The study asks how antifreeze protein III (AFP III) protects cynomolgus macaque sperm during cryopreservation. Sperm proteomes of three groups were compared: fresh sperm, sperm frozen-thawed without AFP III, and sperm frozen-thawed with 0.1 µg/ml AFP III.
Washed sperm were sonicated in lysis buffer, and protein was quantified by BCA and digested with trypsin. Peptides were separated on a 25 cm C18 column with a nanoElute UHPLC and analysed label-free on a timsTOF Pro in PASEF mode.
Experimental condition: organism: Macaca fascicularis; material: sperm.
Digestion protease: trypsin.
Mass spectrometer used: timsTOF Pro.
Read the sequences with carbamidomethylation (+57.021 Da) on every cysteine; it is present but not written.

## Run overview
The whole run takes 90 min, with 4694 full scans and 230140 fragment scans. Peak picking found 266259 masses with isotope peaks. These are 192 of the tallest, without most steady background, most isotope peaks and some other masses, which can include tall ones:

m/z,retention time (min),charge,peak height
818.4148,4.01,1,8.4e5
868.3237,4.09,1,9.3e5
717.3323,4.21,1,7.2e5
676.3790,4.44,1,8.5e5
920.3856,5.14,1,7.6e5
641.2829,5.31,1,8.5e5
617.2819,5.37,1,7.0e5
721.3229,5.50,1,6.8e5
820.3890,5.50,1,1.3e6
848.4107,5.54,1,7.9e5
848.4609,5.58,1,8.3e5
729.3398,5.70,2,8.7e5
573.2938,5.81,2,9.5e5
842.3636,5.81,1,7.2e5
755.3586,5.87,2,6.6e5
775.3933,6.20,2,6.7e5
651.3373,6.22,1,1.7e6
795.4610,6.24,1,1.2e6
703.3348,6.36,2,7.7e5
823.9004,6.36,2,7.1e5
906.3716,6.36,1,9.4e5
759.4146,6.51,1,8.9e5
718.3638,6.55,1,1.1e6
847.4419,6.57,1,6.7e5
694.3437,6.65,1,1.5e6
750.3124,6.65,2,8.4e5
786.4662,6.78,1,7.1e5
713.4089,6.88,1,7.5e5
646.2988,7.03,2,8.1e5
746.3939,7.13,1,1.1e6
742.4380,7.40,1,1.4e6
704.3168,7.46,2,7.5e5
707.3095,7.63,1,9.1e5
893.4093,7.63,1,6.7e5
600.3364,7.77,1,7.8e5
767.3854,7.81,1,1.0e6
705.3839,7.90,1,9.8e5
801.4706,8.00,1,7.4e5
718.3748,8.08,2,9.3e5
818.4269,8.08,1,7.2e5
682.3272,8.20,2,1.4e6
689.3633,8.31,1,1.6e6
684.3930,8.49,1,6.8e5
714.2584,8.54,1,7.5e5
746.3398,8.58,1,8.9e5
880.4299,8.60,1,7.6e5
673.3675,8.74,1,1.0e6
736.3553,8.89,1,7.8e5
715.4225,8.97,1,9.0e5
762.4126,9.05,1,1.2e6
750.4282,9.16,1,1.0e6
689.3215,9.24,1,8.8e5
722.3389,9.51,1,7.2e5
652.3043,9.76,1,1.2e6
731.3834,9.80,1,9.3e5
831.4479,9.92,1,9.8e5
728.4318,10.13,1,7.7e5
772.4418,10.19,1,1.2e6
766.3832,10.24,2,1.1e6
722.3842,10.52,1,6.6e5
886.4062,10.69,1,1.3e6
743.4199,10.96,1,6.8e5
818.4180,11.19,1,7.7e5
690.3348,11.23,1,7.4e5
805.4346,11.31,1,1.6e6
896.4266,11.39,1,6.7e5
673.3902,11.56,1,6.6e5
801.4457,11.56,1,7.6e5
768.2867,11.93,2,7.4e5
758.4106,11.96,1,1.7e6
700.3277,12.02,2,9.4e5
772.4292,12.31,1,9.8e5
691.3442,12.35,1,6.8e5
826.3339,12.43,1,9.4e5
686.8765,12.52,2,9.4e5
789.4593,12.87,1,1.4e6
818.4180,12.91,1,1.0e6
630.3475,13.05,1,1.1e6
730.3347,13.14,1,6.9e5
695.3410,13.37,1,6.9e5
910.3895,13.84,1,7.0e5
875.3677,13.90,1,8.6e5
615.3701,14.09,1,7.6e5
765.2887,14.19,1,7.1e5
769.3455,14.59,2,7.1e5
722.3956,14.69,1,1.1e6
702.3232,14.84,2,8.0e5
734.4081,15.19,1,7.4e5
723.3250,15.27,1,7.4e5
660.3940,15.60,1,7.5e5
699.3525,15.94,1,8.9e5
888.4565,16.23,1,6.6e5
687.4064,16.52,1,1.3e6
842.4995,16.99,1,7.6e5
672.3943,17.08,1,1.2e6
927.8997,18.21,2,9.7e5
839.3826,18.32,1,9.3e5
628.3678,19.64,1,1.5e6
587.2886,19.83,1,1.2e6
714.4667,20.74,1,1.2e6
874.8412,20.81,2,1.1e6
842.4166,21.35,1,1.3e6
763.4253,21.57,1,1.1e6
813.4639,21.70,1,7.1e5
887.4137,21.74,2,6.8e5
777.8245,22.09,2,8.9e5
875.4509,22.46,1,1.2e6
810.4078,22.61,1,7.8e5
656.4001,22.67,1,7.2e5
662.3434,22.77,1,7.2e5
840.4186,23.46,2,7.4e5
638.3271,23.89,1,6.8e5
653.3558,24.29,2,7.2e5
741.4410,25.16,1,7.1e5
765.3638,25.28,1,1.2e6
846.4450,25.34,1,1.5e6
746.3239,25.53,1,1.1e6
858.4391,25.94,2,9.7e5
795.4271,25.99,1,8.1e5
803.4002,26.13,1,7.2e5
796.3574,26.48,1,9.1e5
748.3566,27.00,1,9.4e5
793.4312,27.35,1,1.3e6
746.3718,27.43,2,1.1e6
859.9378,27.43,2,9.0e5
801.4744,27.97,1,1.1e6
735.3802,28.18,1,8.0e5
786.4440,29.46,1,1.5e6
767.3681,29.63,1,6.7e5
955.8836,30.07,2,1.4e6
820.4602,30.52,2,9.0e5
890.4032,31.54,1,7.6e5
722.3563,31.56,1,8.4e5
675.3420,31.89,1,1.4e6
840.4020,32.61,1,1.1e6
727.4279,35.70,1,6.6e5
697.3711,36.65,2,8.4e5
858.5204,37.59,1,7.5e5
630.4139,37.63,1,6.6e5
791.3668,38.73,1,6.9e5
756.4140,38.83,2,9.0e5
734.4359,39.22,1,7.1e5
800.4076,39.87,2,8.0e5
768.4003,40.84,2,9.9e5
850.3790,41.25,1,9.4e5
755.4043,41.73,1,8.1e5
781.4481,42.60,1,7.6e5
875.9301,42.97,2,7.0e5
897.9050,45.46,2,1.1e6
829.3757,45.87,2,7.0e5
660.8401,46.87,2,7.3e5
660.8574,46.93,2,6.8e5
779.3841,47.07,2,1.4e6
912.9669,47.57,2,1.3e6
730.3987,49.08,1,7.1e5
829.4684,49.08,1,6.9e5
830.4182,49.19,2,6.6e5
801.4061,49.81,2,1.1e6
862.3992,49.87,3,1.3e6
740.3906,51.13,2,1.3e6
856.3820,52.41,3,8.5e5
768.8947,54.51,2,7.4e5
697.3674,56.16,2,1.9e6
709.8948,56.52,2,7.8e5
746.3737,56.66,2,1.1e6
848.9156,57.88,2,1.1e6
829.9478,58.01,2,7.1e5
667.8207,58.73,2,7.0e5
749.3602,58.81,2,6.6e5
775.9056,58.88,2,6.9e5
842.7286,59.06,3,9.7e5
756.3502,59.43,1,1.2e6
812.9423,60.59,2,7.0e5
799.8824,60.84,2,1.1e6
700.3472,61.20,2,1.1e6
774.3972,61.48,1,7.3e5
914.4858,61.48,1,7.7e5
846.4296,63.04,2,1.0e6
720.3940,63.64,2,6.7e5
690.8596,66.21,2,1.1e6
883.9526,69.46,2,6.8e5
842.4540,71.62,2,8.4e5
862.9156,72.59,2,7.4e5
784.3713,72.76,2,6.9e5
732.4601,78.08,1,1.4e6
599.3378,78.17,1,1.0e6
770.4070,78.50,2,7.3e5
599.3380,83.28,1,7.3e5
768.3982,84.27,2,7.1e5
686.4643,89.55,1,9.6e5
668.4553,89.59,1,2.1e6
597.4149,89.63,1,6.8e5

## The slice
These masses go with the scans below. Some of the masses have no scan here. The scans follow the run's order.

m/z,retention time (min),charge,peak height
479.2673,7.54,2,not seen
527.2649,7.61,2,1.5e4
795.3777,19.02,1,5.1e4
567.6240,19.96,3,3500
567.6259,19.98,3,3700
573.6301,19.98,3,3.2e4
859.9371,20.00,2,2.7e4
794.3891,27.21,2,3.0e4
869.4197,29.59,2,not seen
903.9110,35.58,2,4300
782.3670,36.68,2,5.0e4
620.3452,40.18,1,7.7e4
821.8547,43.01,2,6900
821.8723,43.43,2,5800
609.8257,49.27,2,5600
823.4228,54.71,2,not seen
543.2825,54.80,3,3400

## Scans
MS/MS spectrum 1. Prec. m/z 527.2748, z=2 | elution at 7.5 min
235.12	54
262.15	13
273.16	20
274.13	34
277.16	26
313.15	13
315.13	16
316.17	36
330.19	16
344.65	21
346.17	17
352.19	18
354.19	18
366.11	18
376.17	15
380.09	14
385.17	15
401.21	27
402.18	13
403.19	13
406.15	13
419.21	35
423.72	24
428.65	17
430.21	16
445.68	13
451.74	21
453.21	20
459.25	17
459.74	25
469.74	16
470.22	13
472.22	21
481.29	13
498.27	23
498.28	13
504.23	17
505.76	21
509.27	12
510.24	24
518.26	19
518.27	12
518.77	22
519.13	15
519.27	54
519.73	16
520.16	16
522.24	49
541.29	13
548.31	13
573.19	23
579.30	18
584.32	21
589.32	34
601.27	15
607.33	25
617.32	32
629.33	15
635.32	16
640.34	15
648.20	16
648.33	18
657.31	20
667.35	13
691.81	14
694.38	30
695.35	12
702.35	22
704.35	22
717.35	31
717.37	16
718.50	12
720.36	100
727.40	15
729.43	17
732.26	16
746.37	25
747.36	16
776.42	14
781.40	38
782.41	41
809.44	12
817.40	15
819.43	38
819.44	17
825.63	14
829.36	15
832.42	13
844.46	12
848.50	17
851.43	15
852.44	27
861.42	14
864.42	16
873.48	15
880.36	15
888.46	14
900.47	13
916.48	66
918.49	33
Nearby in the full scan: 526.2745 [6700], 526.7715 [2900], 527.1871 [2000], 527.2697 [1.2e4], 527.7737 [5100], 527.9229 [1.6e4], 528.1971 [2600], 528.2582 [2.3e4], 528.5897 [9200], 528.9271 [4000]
Assignments:
m/z 419.21: y_4
m/z 589.32: y_6
m/z 720.36: y_7
m/z 819.43: y_8
m/z 916.48: y_9
m/z 235.12: b_2
m/z 522.24: b_5
m/z 635.32: b_6
m/z 273.16: y_3-H2O
m/z 401.21: y_4-H2O
m/z 702.35: y_7-H2O
m/z 316.17: b_3-H2O
m/z 504.23: b_5-H2O
m/z 617.32: b_6-H2O
m/z 607.33: a_6
m/z 430.21: internal-MGIQ
m/z 498.27: internal-PVMGI
What it could be:
1. HPVMGIQSGK - almost certain

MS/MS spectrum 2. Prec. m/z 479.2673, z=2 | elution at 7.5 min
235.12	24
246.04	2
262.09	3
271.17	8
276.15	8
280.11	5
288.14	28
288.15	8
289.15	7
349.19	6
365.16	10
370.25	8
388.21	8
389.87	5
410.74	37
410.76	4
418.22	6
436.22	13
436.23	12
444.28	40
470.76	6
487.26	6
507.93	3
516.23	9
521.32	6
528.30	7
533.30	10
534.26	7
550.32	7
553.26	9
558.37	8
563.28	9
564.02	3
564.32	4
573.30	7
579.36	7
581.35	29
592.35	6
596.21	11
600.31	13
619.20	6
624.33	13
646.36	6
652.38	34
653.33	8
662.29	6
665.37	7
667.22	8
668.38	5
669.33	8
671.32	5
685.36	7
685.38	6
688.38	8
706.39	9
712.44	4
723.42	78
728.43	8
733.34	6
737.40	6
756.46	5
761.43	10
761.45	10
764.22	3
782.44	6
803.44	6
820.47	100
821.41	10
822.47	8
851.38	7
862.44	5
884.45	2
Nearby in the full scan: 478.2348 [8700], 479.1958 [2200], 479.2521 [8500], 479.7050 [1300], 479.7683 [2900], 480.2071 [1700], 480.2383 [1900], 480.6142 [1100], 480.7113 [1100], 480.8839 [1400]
Assignments:
m/z 444.28: y_4
m/z 581.35: y_5
m/z 652.38: y_6
m/z 723.42: y_7
m/z 820.47: y_8
m/z 410.74: y_8 2+
m/z 235.12: b_2
m/z 271.17: y_2-NH3
m/z 564.32: y_5-NH3
m/z 706.39: y_7-NH3
m/z 803.44: y_8-NH3
m/z 288.14: b_3-H2O
m/z 553.26: b_6-H2O
m/z 470.76: prec-NH3 2+
What it could be:
1. HPAAHGVLR - almost certain

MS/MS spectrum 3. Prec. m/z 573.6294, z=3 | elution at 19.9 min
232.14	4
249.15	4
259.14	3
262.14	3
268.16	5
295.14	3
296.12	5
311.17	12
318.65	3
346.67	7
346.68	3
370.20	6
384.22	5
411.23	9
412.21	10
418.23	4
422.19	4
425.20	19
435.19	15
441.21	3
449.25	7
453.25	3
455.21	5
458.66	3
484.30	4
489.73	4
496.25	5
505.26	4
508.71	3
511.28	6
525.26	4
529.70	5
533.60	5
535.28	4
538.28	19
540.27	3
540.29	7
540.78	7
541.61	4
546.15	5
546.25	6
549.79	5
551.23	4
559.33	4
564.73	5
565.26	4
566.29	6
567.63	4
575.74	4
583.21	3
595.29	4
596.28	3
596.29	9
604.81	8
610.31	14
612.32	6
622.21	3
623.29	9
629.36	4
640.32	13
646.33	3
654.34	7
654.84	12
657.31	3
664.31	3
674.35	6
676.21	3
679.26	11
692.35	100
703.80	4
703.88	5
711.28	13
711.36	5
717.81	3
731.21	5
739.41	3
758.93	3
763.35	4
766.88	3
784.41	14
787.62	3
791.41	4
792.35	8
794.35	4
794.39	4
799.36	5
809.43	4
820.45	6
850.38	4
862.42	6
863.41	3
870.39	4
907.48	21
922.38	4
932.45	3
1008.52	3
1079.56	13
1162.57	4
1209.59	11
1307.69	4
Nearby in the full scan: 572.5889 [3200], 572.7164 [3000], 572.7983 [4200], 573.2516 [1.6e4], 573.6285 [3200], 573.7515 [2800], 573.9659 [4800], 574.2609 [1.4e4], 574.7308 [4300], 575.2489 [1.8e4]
Assignments:
m/z 262.14: y_2
m/z 425.20: y_3
m/z 538.28: y_4
m/z 595.29: y_5
m/z 692.35: y_6
m/z 346.68: y_6 2+
m/z 820.45: y_7
m/z 907.48: y_8
m/z 1008.52: y_9
m/z 1079.56: y_10
m/z 540.29: y_10 2+
m/z 604.81: y_11 2+
m/z 1307.69: y_12
m/z 654.34: y_12 2+
m/z 703.88: y_13 2+
m/z 809.43: y_15 2+
m/z 412.21: b_4
m/z 511.28: b_5
m/z 640.32: b_6
m/z 711.36: b_7
m/z 674.35: y_6-H2O
m/z 496.25: y_9-NH3 2+
m/z 596.29: y_11-NH3 2+
m/z 295.14: b_3-H2O
m/z 296.12: b_3-NH3
m/z 623.29: b_6-NH3
m/z 794.39: b_8-H2O
m/z 505.26: b_10-H2O 2+
m/z 567.63: prec-H2O 3+
m/z 268.16: internal-PGL
m/z 311.17: internal-PNV
m/z 546.25: internal-PGLYD
m/z 610.31: internal-PNVVEA
What it could be:
1. TPNVVEATSKPGLYDK - almost certain

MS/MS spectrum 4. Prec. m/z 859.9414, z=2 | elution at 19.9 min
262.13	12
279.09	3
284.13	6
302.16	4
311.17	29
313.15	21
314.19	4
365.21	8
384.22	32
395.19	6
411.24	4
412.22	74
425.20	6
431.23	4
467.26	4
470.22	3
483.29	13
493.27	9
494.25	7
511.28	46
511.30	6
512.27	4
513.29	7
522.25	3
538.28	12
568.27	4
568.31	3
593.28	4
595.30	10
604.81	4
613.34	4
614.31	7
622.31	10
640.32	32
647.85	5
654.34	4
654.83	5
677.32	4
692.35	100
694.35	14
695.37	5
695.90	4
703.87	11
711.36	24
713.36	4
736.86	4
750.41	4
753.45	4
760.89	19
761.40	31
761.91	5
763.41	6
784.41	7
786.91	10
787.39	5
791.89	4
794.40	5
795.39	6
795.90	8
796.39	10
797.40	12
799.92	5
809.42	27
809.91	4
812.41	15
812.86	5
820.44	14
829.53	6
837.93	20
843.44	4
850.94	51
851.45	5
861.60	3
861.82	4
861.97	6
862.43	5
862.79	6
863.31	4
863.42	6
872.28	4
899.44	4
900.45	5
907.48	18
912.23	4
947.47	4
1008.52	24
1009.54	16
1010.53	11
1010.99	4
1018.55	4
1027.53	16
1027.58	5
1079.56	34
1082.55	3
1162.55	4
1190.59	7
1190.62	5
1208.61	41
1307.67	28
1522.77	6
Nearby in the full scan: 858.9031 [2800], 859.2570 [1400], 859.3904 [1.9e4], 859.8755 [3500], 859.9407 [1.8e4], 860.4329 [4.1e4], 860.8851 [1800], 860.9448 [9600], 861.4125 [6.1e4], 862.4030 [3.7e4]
The same neutral mass as scan 3, at another charge and at about the same time. The peaks in common include scan 3's y_8, y_9, y_10, y_11 2+, y_12, y_12 2+, y_13 2+ and y_15 2+.
Assignments:
m/z 262.13: y_2
m/z 425.20: y_3
m/z 538.28: y_4
m/z 595.30: y_5
m/z 692.35: y_6
m/z 820.44: y_7
m/z 907.48: y_8
m/z 1008.52: y_9
m/z 1079.56: y_10
m/z 1208.61: y_11
m/z 604.81: y_11 2+
m/z 1307.67: y_12
m/z 654.34: y_12 2+
m/z 703.87: y_13 2+
m/z 760.89: y_14 2+
m/z 809.42: y_15 2+
m/z 313.15: b_3
m/z 412.22: b_4
m/z 511.28: b_5
m/z 640.32: b_6
m/z 711.36: b_7
m/z 812.41: b_8
m/z 899.44: b_9
m/z 1027.53: b_10
m/z 647.85: b_13 2+
m/z 1190.59: y_11-H2O
m/z 395.19: b_4-NH3
m/z 493.27: b_5-H2O
m/z 494.25: b_5-NH3
m/z 622.31: b_6-H2O
m/z 794.40: b_8-H2O
m/z 795.39: b_8-NH3
m/z 384.22: a_4
m/z 483.29: a_5
m/z 850.94: prec-H2O 2+
m/z 279.09: internal-YD
m/z 311.17: internal-PNV
m/z 761.40: y_14 2+ isotope
m/z 900.45: b_9 isotope
What it could be:
1. TPNVVEATSKPGLYDK - almost certain

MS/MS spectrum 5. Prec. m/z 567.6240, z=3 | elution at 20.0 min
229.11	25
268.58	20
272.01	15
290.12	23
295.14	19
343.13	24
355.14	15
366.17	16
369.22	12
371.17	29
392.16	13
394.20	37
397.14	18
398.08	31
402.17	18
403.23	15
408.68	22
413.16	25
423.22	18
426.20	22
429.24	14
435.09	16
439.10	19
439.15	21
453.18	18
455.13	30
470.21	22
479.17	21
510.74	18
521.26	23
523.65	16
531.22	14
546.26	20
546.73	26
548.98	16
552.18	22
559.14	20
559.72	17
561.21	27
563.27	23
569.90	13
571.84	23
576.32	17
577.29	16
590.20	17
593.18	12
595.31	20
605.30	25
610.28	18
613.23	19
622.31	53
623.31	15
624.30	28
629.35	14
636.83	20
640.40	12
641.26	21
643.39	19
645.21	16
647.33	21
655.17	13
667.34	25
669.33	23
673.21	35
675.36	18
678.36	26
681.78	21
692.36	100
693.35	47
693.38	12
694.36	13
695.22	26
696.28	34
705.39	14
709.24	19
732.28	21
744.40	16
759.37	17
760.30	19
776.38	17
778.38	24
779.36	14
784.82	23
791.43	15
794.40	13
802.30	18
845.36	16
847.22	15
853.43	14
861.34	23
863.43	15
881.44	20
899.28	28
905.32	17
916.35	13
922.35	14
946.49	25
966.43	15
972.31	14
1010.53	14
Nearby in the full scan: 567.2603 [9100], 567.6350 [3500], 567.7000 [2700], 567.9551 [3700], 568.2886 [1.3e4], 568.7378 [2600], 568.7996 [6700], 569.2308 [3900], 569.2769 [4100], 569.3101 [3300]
Against scan 3, this peptide measures about 18.02 Da lighter. The peaks in common include that scan's y_6. Moved by the same mass: that scan's b_4 to 394.20, b_6 to 622.31, b_7 to 693.35.
Assignments:
m/z 595.31: y_5
m/z 692.36: y_6
m/z 295.14: b_3
m/z 394.20: b_4
m/z 622.31: b_6
m/z 693.35: b_7
m/z 794.40: b_8
m/z 881.44: b_9
m/z 521.26: y_4-NH3
m/z 577.29: y_5-H2O
m/z 605.30: b_6-NH3
m/z 776.38: b_8-H2O
m/z 863.43: b_9-H2O
m/z 853.43: a_9
What it could be:
1. T[-18.0106]PNVVEATSKPGLYDK - about even
2. TPNVVEAT[-18.0106]SKPGLYDK - less likely
3. TPNVVEATS[-18.0106]KPGLYDK - less likely
Too few site-determining ions to place the modification firmly.

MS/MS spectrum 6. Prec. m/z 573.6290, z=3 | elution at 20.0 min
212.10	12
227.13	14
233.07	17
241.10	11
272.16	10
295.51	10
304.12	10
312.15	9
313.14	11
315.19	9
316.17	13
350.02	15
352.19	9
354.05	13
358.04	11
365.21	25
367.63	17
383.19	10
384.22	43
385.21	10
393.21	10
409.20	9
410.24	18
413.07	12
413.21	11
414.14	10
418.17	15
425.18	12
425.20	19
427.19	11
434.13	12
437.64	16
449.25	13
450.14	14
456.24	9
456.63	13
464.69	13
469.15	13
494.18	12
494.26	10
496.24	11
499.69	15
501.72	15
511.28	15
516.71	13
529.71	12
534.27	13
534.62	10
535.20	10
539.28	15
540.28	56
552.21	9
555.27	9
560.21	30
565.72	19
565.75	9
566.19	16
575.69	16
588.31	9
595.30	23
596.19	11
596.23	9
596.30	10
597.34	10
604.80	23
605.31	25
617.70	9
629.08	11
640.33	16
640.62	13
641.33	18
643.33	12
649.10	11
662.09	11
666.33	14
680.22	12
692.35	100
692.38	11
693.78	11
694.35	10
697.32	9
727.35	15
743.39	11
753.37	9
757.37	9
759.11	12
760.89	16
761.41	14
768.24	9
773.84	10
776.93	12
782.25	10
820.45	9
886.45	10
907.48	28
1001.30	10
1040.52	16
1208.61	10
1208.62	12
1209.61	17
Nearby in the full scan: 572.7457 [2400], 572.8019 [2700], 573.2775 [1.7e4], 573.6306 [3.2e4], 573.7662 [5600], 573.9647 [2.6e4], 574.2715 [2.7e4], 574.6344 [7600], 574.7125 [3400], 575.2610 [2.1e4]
The same precursor as scan 3 and at about the same time. The peaks in common include that scan's b_6, y_3, y_5, y_6, y_7, y_8, y_10 2+ and y_11 2+.
Assignments:
m/z 425.20: y_3
m/z 595.30: y_5
m/z 692.35: y_6
m/z 820.45: y_7
m/z 907.48: y_8
m/z 540.28: y_10 2+
m/z 1208.62: y_11
m/z 604.80: y_11 2+
m/z 760.89: y_14 2+
m/z 313.14: b_3
m/z 511.28: b_5
m/z 640.33: b_6
m/z 496.24: y_9-NH3 2+
m/z 596.30: y_11-NH3 2+
m/z 494.26: b_5-NH3
m/z 694.35: b_7-NH3
m/z 539.28: internal-PNVVE
m/z 605.31: y_11 2+ isotope
What it could be:
1. TPNVVEATSKPGLYDK - almost certain

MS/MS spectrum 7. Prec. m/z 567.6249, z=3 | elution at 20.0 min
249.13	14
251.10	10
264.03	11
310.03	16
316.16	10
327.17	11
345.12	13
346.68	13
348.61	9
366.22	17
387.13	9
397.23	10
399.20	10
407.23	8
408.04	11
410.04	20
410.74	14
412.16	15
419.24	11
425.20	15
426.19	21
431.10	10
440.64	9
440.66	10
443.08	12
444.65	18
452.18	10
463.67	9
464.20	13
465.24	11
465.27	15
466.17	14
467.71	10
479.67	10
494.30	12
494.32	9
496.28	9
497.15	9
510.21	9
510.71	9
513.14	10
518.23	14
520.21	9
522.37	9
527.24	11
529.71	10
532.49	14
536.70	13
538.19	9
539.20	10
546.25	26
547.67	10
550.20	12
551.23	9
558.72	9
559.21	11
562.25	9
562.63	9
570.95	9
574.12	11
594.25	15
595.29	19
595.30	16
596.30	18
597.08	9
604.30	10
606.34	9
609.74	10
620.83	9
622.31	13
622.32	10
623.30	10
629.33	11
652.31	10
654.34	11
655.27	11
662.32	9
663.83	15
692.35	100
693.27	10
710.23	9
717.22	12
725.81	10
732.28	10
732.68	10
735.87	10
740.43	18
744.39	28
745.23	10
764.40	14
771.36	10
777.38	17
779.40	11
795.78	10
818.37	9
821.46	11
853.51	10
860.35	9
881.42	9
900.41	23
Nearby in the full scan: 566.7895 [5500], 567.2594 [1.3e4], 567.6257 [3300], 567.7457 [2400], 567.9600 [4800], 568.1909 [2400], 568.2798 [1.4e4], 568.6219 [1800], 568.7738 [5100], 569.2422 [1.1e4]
Assignments:
m/z 425.20: y_3
m/z 595.30: y_5
m/z 692.35: y_6
m/z 346.68: y_6 2+
m/z 410.74: y_7 2+
m/z 654.34: y_12 2+
m/z 622.32: b_6
m/z 881.42: b_9
m/z 596.30: y_11-NH3 2+
m/z 604.30: b_6-H2O
m/z 777.38: b_8-NH3
What it could be:
1. T[-18.0106]PNVVEATSKPGLYDK - less likely

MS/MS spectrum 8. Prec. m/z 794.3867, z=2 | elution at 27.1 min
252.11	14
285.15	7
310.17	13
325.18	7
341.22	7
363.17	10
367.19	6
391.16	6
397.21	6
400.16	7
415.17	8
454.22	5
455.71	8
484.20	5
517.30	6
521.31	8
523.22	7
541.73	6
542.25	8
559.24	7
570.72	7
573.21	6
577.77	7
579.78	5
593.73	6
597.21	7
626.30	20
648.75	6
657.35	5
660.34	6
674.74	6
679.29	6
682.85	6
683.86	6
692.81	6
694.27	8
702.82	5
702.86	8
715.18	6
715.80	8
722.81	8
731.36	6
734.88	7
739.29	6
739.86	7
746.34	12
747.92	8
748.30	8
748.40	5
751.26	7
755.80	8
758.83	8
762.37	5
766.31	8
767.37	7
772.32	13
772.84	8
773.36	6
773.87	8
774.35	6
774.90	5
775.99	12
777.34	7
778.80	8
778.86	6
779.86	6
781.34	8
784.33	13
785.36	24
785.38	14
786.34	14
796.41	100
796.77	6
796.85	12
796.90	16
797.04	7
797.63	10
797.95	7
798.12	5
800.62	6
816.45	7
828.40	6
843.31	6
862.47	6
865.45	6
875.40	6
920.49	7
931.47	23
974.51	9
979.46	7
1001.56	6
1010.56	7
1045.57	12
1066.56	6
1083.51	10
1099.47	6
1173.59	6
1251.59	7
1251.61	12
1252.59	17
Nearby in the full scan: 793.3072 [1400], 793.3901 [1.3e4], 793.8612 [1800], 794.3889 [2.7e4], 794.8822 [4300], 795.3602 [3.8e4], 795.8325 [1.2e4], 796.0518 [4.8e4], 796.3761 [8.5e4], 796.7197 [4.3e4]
Assignments:
m/z 517.30: y_4
m/z 816.45: y_7
m/z 931.47: y_8
m/z 1173.59: y_10
m/z 252.11: b_2
m/z 415.17: b_3
m/z 772.32: b_6
m/z 785.38: prec-H2O 2+
What it could be:
1. HNYELDEAVTLQR - highly likely

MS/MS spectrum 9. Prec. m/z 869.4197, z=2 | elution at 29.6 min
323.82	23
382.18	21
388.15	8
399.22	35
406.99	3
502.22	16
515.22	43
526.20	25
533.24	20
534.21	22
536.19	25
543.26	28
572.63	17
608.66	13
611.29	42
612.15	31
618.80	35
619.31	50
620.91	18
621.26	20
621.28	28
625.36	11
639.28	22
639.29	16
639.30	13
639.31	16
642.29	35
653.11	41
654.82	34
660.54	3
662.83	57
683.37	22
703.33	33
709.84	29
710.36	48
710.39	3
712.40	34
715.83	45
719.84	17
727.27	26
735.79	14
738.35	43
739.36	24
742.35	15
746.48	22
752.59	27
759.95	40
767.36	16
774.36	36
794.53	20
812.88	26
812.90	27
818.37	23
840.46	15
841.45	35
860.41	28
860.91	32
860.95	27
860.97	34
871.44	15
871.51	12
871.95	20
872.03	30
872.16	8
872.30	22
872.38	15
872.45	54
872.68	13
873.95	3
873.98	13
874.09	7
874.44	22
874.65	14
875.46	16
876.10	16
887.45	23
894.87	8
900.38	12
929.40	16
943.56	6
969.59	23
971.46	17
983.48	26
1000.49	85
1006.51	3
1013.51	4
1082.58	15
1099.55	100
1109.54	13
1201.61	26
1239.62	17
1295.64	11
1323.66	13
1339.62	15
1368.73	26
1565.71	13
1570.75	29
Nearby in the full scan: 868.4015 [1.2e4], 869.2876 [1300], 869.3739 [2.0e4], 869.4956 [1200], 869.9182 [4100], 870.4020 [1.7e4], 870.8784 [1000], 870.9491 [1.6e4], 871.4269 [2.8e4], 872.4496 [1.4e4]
Assignments:
m/z 399.22: y_3
m/z 625.36: y_5
m/z 712.40: y_6
m/z 840.46: y_8
m/z 1000.49: y_9
m/z 1099.55: y_10
m/z 618.80: y_11 2+
m/z 1323.66: y_12
m/z 719.84: y_13 2+
m/z 812.88: y_14 2+
m/z 502.22: b_4
m/z 639.29: b_5
m/z 738.35: b_6
m/z 1339.62: b_12
m/z 382.18: y_3-NH3
m/z 983.48: y_9-NH3
m/z 621.28: b_5-H2O
m/z 860.41: prec-H2O 2+
m/z 860.91: prec-NH3 2+
m/z 526.20: internal-WDSH
m/z 619.31: y_11 2+ isotope
What it could be:
1. LWDSHVCGASLLSHR - almost certain

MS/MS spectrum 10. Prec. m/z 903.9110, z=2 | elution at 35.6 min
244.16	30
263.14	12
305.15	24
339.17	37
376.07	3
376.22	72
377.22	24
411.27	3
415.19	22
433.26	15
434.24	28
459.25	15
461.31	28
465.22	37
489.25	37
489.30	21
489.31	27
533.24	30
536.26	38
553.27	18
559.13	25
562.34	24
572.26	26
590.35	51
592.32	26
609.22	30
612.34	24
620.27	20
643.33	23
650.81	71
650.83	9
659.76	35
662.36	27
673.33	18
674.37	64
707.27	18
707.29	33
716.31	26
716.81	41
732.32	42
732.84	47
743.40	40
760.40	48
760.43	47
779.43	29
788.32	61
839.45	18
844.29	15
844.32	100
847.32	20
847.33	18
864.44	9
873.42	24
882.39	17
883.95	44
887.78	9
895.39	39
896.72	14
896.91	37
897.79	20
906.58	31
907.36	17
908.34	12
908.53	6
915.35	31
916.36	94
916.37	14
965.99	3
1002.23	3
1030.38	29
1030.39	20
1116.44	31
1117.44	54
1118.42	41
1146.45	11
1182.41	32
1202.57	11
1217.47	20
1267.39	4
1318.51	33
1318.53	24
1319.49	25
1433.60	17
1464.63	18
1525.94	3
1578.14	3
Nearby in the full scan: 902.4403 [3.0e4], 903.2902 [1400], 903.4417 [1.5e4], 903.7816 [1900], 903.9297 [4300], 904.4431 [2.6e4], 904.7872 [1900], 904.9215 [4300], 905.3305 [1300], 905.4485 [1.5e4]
Assignments:
m/z 844.32: y_6
m/z 915.35: y_7
m/z 1116.44: y_9
m/z 1217.47: y_10
m/z 1318.53: y_11
m/z 659.76: y_11 2+
m/z 716.31: y_12 2+
m/z 263.14: b_2
m/z 376.22: b_3
m/z 489.31: b_4
m/z 590.35: b_5
m/z 707.29: y_12-H2O 2+
m/z 760.43: b_7-H2O
m/z 461.31: a_4
m/z 895.39: prec-NH3 2+
m/z 716.81: y_12 2+ isotope
What it could be:
1. VYLLTTSNAPYCMHH - almost certain

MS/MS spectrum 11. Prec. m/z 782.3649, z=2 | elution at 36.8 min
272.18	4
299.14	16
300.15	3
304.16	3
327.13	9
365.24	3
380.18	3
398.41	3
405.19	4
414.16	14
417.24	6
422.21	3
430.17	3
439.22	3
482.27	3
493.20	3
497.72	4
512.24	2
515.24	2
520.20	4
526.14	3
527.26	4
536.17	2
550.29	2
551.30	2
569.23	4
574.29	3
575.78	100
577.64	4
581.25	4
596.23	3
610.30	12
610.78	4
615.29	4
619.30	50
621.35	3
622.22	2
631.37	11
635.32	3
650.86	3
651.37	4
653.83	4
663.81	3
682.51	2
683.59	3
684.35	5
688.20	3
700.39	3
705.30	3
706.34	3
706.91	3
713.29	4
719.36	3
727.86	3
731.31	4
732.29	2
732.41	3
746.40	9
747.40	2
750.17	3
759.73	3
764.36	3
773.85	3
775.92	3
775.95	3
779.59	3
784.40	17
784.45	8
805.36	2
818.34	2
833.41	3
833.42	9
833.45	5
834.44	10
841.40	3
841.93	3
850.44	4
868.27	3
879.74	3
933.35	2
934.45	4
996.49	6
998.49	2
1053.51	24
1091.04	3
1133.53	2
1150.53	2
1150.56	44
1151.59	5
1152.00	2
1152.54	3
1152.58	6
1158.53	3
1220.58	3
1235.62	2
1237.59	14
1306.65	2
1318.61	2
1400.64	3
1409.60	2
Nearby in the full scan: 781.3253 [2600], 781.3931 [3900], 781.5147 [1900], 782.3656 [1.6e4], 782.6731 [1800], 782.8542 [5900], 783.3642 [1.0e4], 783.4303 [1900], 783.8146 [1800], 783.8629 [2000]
Assignments:
m/z 304.16: y_2
m/z 417.24: y_3
m/z 631.37: y_5
m/z 746.40: y_6
m/z 833.42: y_7
m/z 996.49: y_8
m/z 1053.51: y_9
m/z 527.26: y_9 2+
m/z 1150.56: y_10
m/z 575.78: y_10 2+
m/z 1237.59: y_11
m/z 619.30: y_11 2+
m/z 1400.64: y_12
m/z 327.13: b_2
m/z 414.16: b_3
m/z 731.31: b_6
m/z 933.35: b_8
m/z 1133.53: y_10-NH3
m/z 1220.58: y_11-NH3
m/z 610.30: y_11-H2O 2+
m/z 610.78: y_11-NH3 2+
m/z 493.20: b_4-H2O
m/z 713.29: b_6-H2O
m/z 299.14: a_2
m/z 773.85: prec-NH3 2+
m/z 520.20: internal-PGYSD
What it could be:
1. YYSPGYSDTLLQ[+0.9840]R - almost certain

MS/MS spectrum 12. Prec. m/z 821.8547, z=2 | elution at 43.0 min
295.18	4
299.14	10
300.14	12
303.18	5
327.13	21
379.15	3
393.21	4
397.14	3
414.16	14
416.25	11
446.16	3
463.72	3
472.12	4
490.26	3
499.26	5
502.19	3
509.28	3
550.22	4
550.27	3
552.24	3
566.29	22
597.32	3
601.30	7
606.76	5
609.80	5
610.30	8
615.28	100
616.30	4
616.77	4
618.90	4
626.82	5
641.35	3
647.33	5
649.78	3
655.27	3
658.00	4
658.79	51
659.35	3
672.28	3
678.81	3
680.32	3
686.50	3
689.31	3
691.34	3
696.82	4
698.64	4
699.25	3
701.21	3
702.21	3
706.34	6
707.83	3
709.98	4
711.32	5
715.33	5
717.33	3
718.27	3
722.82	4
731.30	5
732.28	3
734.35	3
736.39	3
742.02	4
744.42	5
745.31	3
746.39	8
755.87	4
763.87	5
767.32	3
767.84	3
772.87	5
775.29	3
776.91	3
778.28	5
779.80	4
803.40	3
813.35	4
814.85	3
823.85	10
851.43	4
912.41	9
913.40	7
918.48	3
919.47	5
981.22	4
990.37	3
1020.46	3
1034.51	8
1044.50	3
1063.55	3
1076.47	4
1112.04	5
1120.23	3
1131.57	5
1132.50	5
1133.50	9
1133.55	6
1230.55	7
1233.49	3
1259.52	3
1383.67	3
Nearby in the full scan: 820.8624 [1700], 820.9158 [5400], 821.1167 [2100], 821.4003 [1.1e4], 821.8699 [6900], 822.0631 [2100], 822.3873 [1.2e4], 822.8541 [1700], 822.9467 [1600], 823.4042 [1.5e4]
Relative to scan 11, this peptide measures about 78.98 Da heavier. Recurring here: scan 11's b_2, b_3 and b_6. Moved by the same mass, divided by the ion's charge: scan 11's y_7 to 912.41, y_9 to 1132.50, y_10 2+ to 615.28, y_11 2+ to 658.79.
Assignments:
m/z 303.18: y_2
m/z 416.25: y_3
m/z 912.41: y_7
m/z 1132.50: y_9
m/z 615.28: y_10 2+
m/z 658.79: y_11 2+
m/z 327.13: b_2
m/z 414.16: b_3
m/z 731.30: b_6
m/z 1034.51: y_9-H3PO4
m/z 1131.57: y_10-H3PO4
m/z 566.29: y_10-H3PO4 2+
m/z 606.76: y_10-NH3 2+
m/z 609.80: y_11-H3PO4 2+
m/z 649.78: y_11-H2O 2+
m/z 691.34: y_12-H3PO4 2+
m/z 550.22: b_5-H2O
m/z 299.14: a_2
m/z 772.87: prec-H3PO4 2+
m/z 813.35: prec-NH3 2+
What it could be:
1. YYSPGYS[+79.9663]DTLLQR - about even
2. YYSPGYSDT[+79.9663]LLQR - less likely
Too few site-determining ions to place the modification firmly.

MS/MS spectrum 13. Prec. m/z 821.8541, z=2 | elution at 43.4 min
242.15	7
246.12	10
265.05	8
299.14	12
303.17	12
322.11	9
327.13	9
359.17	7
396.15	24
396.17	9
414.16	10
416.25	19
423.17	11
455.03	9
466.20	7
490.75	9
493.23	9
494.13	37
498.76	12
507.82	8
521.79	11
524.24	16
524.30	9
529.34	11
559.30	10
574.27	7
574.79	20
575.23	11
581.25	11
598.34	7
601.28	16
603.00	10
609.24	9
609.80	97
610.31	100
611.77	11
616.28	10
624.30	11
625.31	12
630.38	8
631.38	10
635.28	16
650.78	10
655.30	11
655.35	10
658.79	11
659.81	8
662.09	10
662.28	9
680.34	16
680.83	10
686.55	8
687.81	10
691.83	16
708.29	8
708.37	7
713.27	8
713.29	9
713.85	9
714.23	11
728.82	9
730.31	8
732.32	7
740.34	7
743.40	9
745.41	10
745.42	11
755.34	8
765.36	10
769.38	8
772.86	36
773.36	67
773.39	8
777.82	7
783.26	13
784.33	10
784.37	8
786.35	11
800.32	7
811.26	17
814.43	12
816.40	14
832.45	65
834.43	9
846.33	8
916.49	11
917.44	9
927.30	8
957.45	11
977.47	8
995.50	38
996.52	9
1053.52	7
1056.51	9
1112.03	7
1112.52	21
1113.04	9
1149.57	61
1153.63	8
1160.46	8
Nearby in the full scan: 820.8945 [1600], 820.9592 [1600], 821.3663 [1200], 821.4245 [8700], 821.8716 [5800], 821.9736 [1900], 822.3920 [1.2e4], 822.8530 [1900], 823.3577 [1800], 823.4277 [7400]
Assignments:
m/z 303.17: y_2
m/z 416.25: y_3
m/z 529.34: y_4
m/z 630.38: y_5
m/z 745.42: y_6
m/z 832.45: y_7
m/z 995.50: y_8
m/z 1149.57: y_10
m/z 658.79: y_11 2+
m/z 740.34: y_12 2+
m/z 327.13: b_2
m/z 494.13: b_3
m/z 811.26: b_6
m/z 814.43: y_7-H2O
m/z 977.47: y_8-H2O
m/z 609.80: y_11-H3PO4 2+
m/z 396.15: b_3-H3PO4
m/z 713.29: b_6-H3PO4
m/z 800.32: b_7-H3PO4
m/z 299.14: a_2
m/z 772.86: prec-H3PO4 2+
m/z 610.31: y_11-H3PO4 2+ isotope
m/z 773.36: prec-H3PO4 2+ isotope
What it could be:
1. YYS[+79.9663]PGYSDTLLQR - almost certain

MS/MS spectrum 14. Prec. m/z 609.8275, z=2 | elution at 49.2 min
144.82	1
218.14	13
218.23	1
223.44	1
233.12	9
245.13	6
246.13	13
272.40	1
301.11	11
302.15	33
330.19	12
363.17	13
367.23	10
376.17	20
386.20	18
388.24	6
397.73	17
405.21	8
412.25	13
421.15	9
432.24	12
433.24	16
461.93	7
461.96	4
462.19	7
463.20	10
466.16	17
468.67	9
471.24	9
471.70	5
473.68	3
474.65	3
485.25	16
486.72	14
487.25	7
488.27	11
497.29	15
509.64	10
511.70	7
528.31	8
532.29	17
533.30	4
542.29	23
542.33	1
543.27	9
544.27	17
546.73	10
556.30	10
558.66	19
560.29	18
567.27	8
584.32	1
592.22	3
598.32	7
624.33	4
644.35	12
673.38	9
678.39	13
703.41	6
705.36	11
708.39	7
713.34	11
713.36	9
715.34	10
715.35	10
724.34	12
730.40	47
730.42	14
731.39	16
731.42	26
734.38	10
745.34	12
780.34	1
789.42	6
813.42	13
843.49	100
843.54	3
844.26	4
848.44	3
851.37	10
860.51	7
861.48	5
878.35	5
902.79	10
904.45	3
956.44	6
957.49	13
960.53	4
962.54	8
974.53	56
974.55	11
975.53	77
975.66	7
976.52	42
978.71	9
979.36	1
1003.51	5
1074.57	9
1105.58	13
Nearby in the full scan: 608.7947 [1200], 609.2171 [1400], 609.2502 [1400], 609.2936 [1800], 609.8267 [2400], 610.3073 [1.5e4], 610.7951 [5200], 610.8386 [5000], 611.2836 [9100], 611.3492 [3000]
Assignments:
m/z 432.24: y_4
m/z 560.29: y_5
m/z 673.38: y_6
m/z 730.42: y_7
m/z 843.49: y_8
m/z 974.53: y_9
m/z 1105.58: y_10
m/z 245.13: b_2
m/z 376.17: b_3
m/z 542.29: y_5-H2O
m/z 543.27: y_5-NH3
m/z 957.49: y_9-NH3
m/z 301.11: internal-QGD
m/z 302.15: internal-MLG
m/z 412.25: internal-LGIQ
What it could be:
1. IMMLGIQGDLK - almost certain

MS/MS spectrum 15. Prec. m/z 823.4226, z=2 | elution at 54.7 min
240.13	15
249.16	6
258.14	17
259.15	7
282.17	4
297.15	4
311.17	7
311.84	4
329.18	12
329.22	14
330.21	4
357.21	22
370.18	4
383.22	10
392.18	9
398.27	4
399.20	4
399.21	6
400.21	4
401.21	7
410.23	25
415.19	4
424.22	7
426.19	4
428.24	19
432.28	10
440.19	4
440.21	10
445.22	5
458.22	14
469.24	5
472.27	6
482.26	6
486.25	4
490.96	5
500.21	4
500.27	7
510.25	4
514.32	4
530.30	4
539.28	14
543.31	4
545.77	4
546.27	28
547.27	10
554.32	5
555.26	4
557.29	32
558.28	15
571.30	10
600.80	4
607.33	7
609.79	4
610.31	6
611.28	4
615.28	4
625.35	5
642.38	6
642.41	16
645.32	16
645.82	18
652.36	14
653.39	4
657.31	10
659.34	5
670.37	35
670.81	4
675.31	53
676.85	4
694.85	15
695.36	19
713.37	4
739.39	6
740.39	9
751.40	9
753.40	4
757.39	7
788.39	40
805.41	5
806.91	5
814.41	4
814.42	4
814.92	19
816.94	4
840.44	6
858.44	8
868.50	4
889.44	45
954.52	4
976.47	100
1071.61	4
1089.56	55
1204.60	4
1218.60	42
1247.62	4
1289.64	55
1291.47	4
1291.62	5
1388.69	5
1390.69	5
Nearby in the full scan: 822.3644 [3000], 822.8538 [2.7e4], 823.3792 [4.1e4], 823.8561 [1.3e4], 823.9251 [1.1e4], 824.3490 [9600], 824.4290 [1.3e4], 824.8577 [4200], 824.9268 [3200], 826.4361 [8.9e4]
Assignments:
m/z 399.21: y_3
m/z 546.27: y_4
m/z 675.31: y_5
m/z 788.39: y_6
m/z 889.44: y_7
m/z 445.22: y_7 2+
m/z 976.47: y_8
m/z 1089.56: y_9
m/z 1218.60: y_10
m/z 609.79: y_10 2+
m/z 1289.64: y_11
m/z 645.32: y_11 2+
m/z 1388.69: y_12
m/z 694.85: y_12 2+
m/z 751.40: y_13 2+
m/z 258.14: b_3
m/z 357.21: b_4
m/z 428.24: b_5
m/z 557.29: b_6
m/z 670.37: b_7
m/z 757.39: b_8
m/z 858.44: b_9
m/z 657.31: y_5-H2O
m/z 600.80: y_10-H2O 2+
m/z 240.13: b_3-H2O
m/z 410.23: b_5-H2O
m/z 539.28: b_6-H2O
m/z 652.36: b_7-H2O
m/z 739.39: b_8-H2O
m/z 840.44: b_9-H2O
m/z 329.22: a_4
m/z 642.38: a_7
m/z 814.42: prec-H2O 2+
m/z 814.92: prec-NH3 2+
m/z 645.82: y_11 2+ isotope
m/z 695.36: y_12 2+ isotope
What it could be:
1. GSLVAELSTIEFSHR - almost certain

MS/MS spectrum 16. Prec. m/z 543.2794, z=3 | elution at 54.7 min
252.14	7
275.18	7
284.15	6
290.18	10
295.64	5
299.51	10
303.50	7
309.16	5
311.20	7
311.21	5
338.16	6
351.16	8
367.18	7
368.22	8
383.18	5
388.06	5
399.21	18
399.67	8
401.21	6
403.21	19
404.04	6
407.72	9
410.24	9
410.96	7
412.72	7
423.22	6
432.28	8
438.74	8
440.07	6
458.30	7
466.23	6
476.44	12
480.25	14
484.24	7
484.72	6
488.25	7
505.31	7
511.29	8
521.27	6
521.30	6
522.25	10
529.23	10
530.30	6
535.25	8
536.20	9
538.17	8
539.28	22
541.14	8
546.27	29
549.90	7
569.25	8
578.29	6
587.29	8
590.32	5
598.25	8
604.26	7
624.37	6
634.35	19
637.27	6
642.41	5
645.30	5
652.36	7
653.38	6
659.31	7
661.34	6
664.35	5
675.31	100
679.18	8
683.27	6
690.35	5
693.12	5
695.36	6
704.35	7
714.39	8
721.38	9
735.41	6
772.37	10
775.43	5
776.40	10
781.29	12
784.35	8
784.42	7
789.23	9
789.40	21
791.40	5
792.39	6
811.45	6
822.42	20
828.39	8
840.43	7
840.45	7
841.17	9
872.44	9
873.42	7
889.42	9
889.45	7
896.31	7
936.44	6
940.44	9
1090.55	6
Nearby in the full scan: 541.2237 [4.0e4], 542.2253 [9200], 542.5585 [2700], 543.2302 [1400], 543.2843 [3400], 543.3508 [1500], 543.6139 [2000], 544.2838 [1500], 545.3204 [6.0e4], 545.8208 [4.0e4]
Compared with scan 15, this peptide measures about 18.01 Da lighter. Shared peaks include scan 15's y_3, y_4, y_5 and y_7. Shifted by that mass: scan 15's b_5 to 410.24, b_6 to 539.28, b_7 to 652.36, b_9 to 840.45.
Assignments:
m/z 399.21: y_3
m/z 546.27: y_4
m/z 675.31: y_5
m/z 338.16: y_5 2+
m/z 889.45: y_7
m/z 410.24: b_5
m/z 539.28: b_6
m/z 652.36: b_7
m/z 840.45: b_9
m/z 521.27: b_6-H2O
m/z 634.35: b_7-H2O
m/z 721.38: b_8-H2O
m/z 822.42: b_9-H2O
m/z 511.29: a_6
m/z 624.37: a_7
What it could be:
1. GS[-18.0106]LVAELSTIEFSHR - about even
2. GSLVAE[-18.0106]LSTIEFSHR - less likely
Too few site-determining ions to place the modification firmly.

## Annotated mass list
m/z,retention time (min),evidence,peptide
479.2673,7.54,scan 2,HPAAHGVLR
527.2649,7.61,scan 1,HPVMGIQSGK
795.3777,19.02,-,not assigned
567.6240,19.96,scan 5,T[-18.0106]PNVVEATSKPGLYDK (uncertain)
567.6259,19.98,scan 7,T[-18.0106]PNVVEATSKPGLYDK (only a guess)
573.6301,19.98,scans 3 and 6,TPNVVEATSKPGLYDK
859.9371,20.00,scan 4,TPNVVEATSKPGLYDK
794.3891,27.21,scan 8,HNYELDEAVTLQR
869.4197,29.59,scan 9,LWDSHVCGASLLSHR
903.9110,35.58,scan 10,VYLLTTSNAPYCMHH
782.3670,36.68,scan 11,YYSPGYSDTLLQ[+0.9840]R
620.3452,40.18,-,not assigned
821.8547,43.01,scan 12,YYSPGYS[+79.9663]DTLLQR (site uncertain)
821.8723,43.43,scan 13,YYS[+79.9663]PGYSDTLLQR
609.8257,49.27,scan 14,IMMLGIQGDLK
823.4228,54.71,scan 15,GSLVAELSTIEFSHR
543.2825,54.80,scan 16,GS[-18.0106]LVAELSTIEFSHR (site uncertain)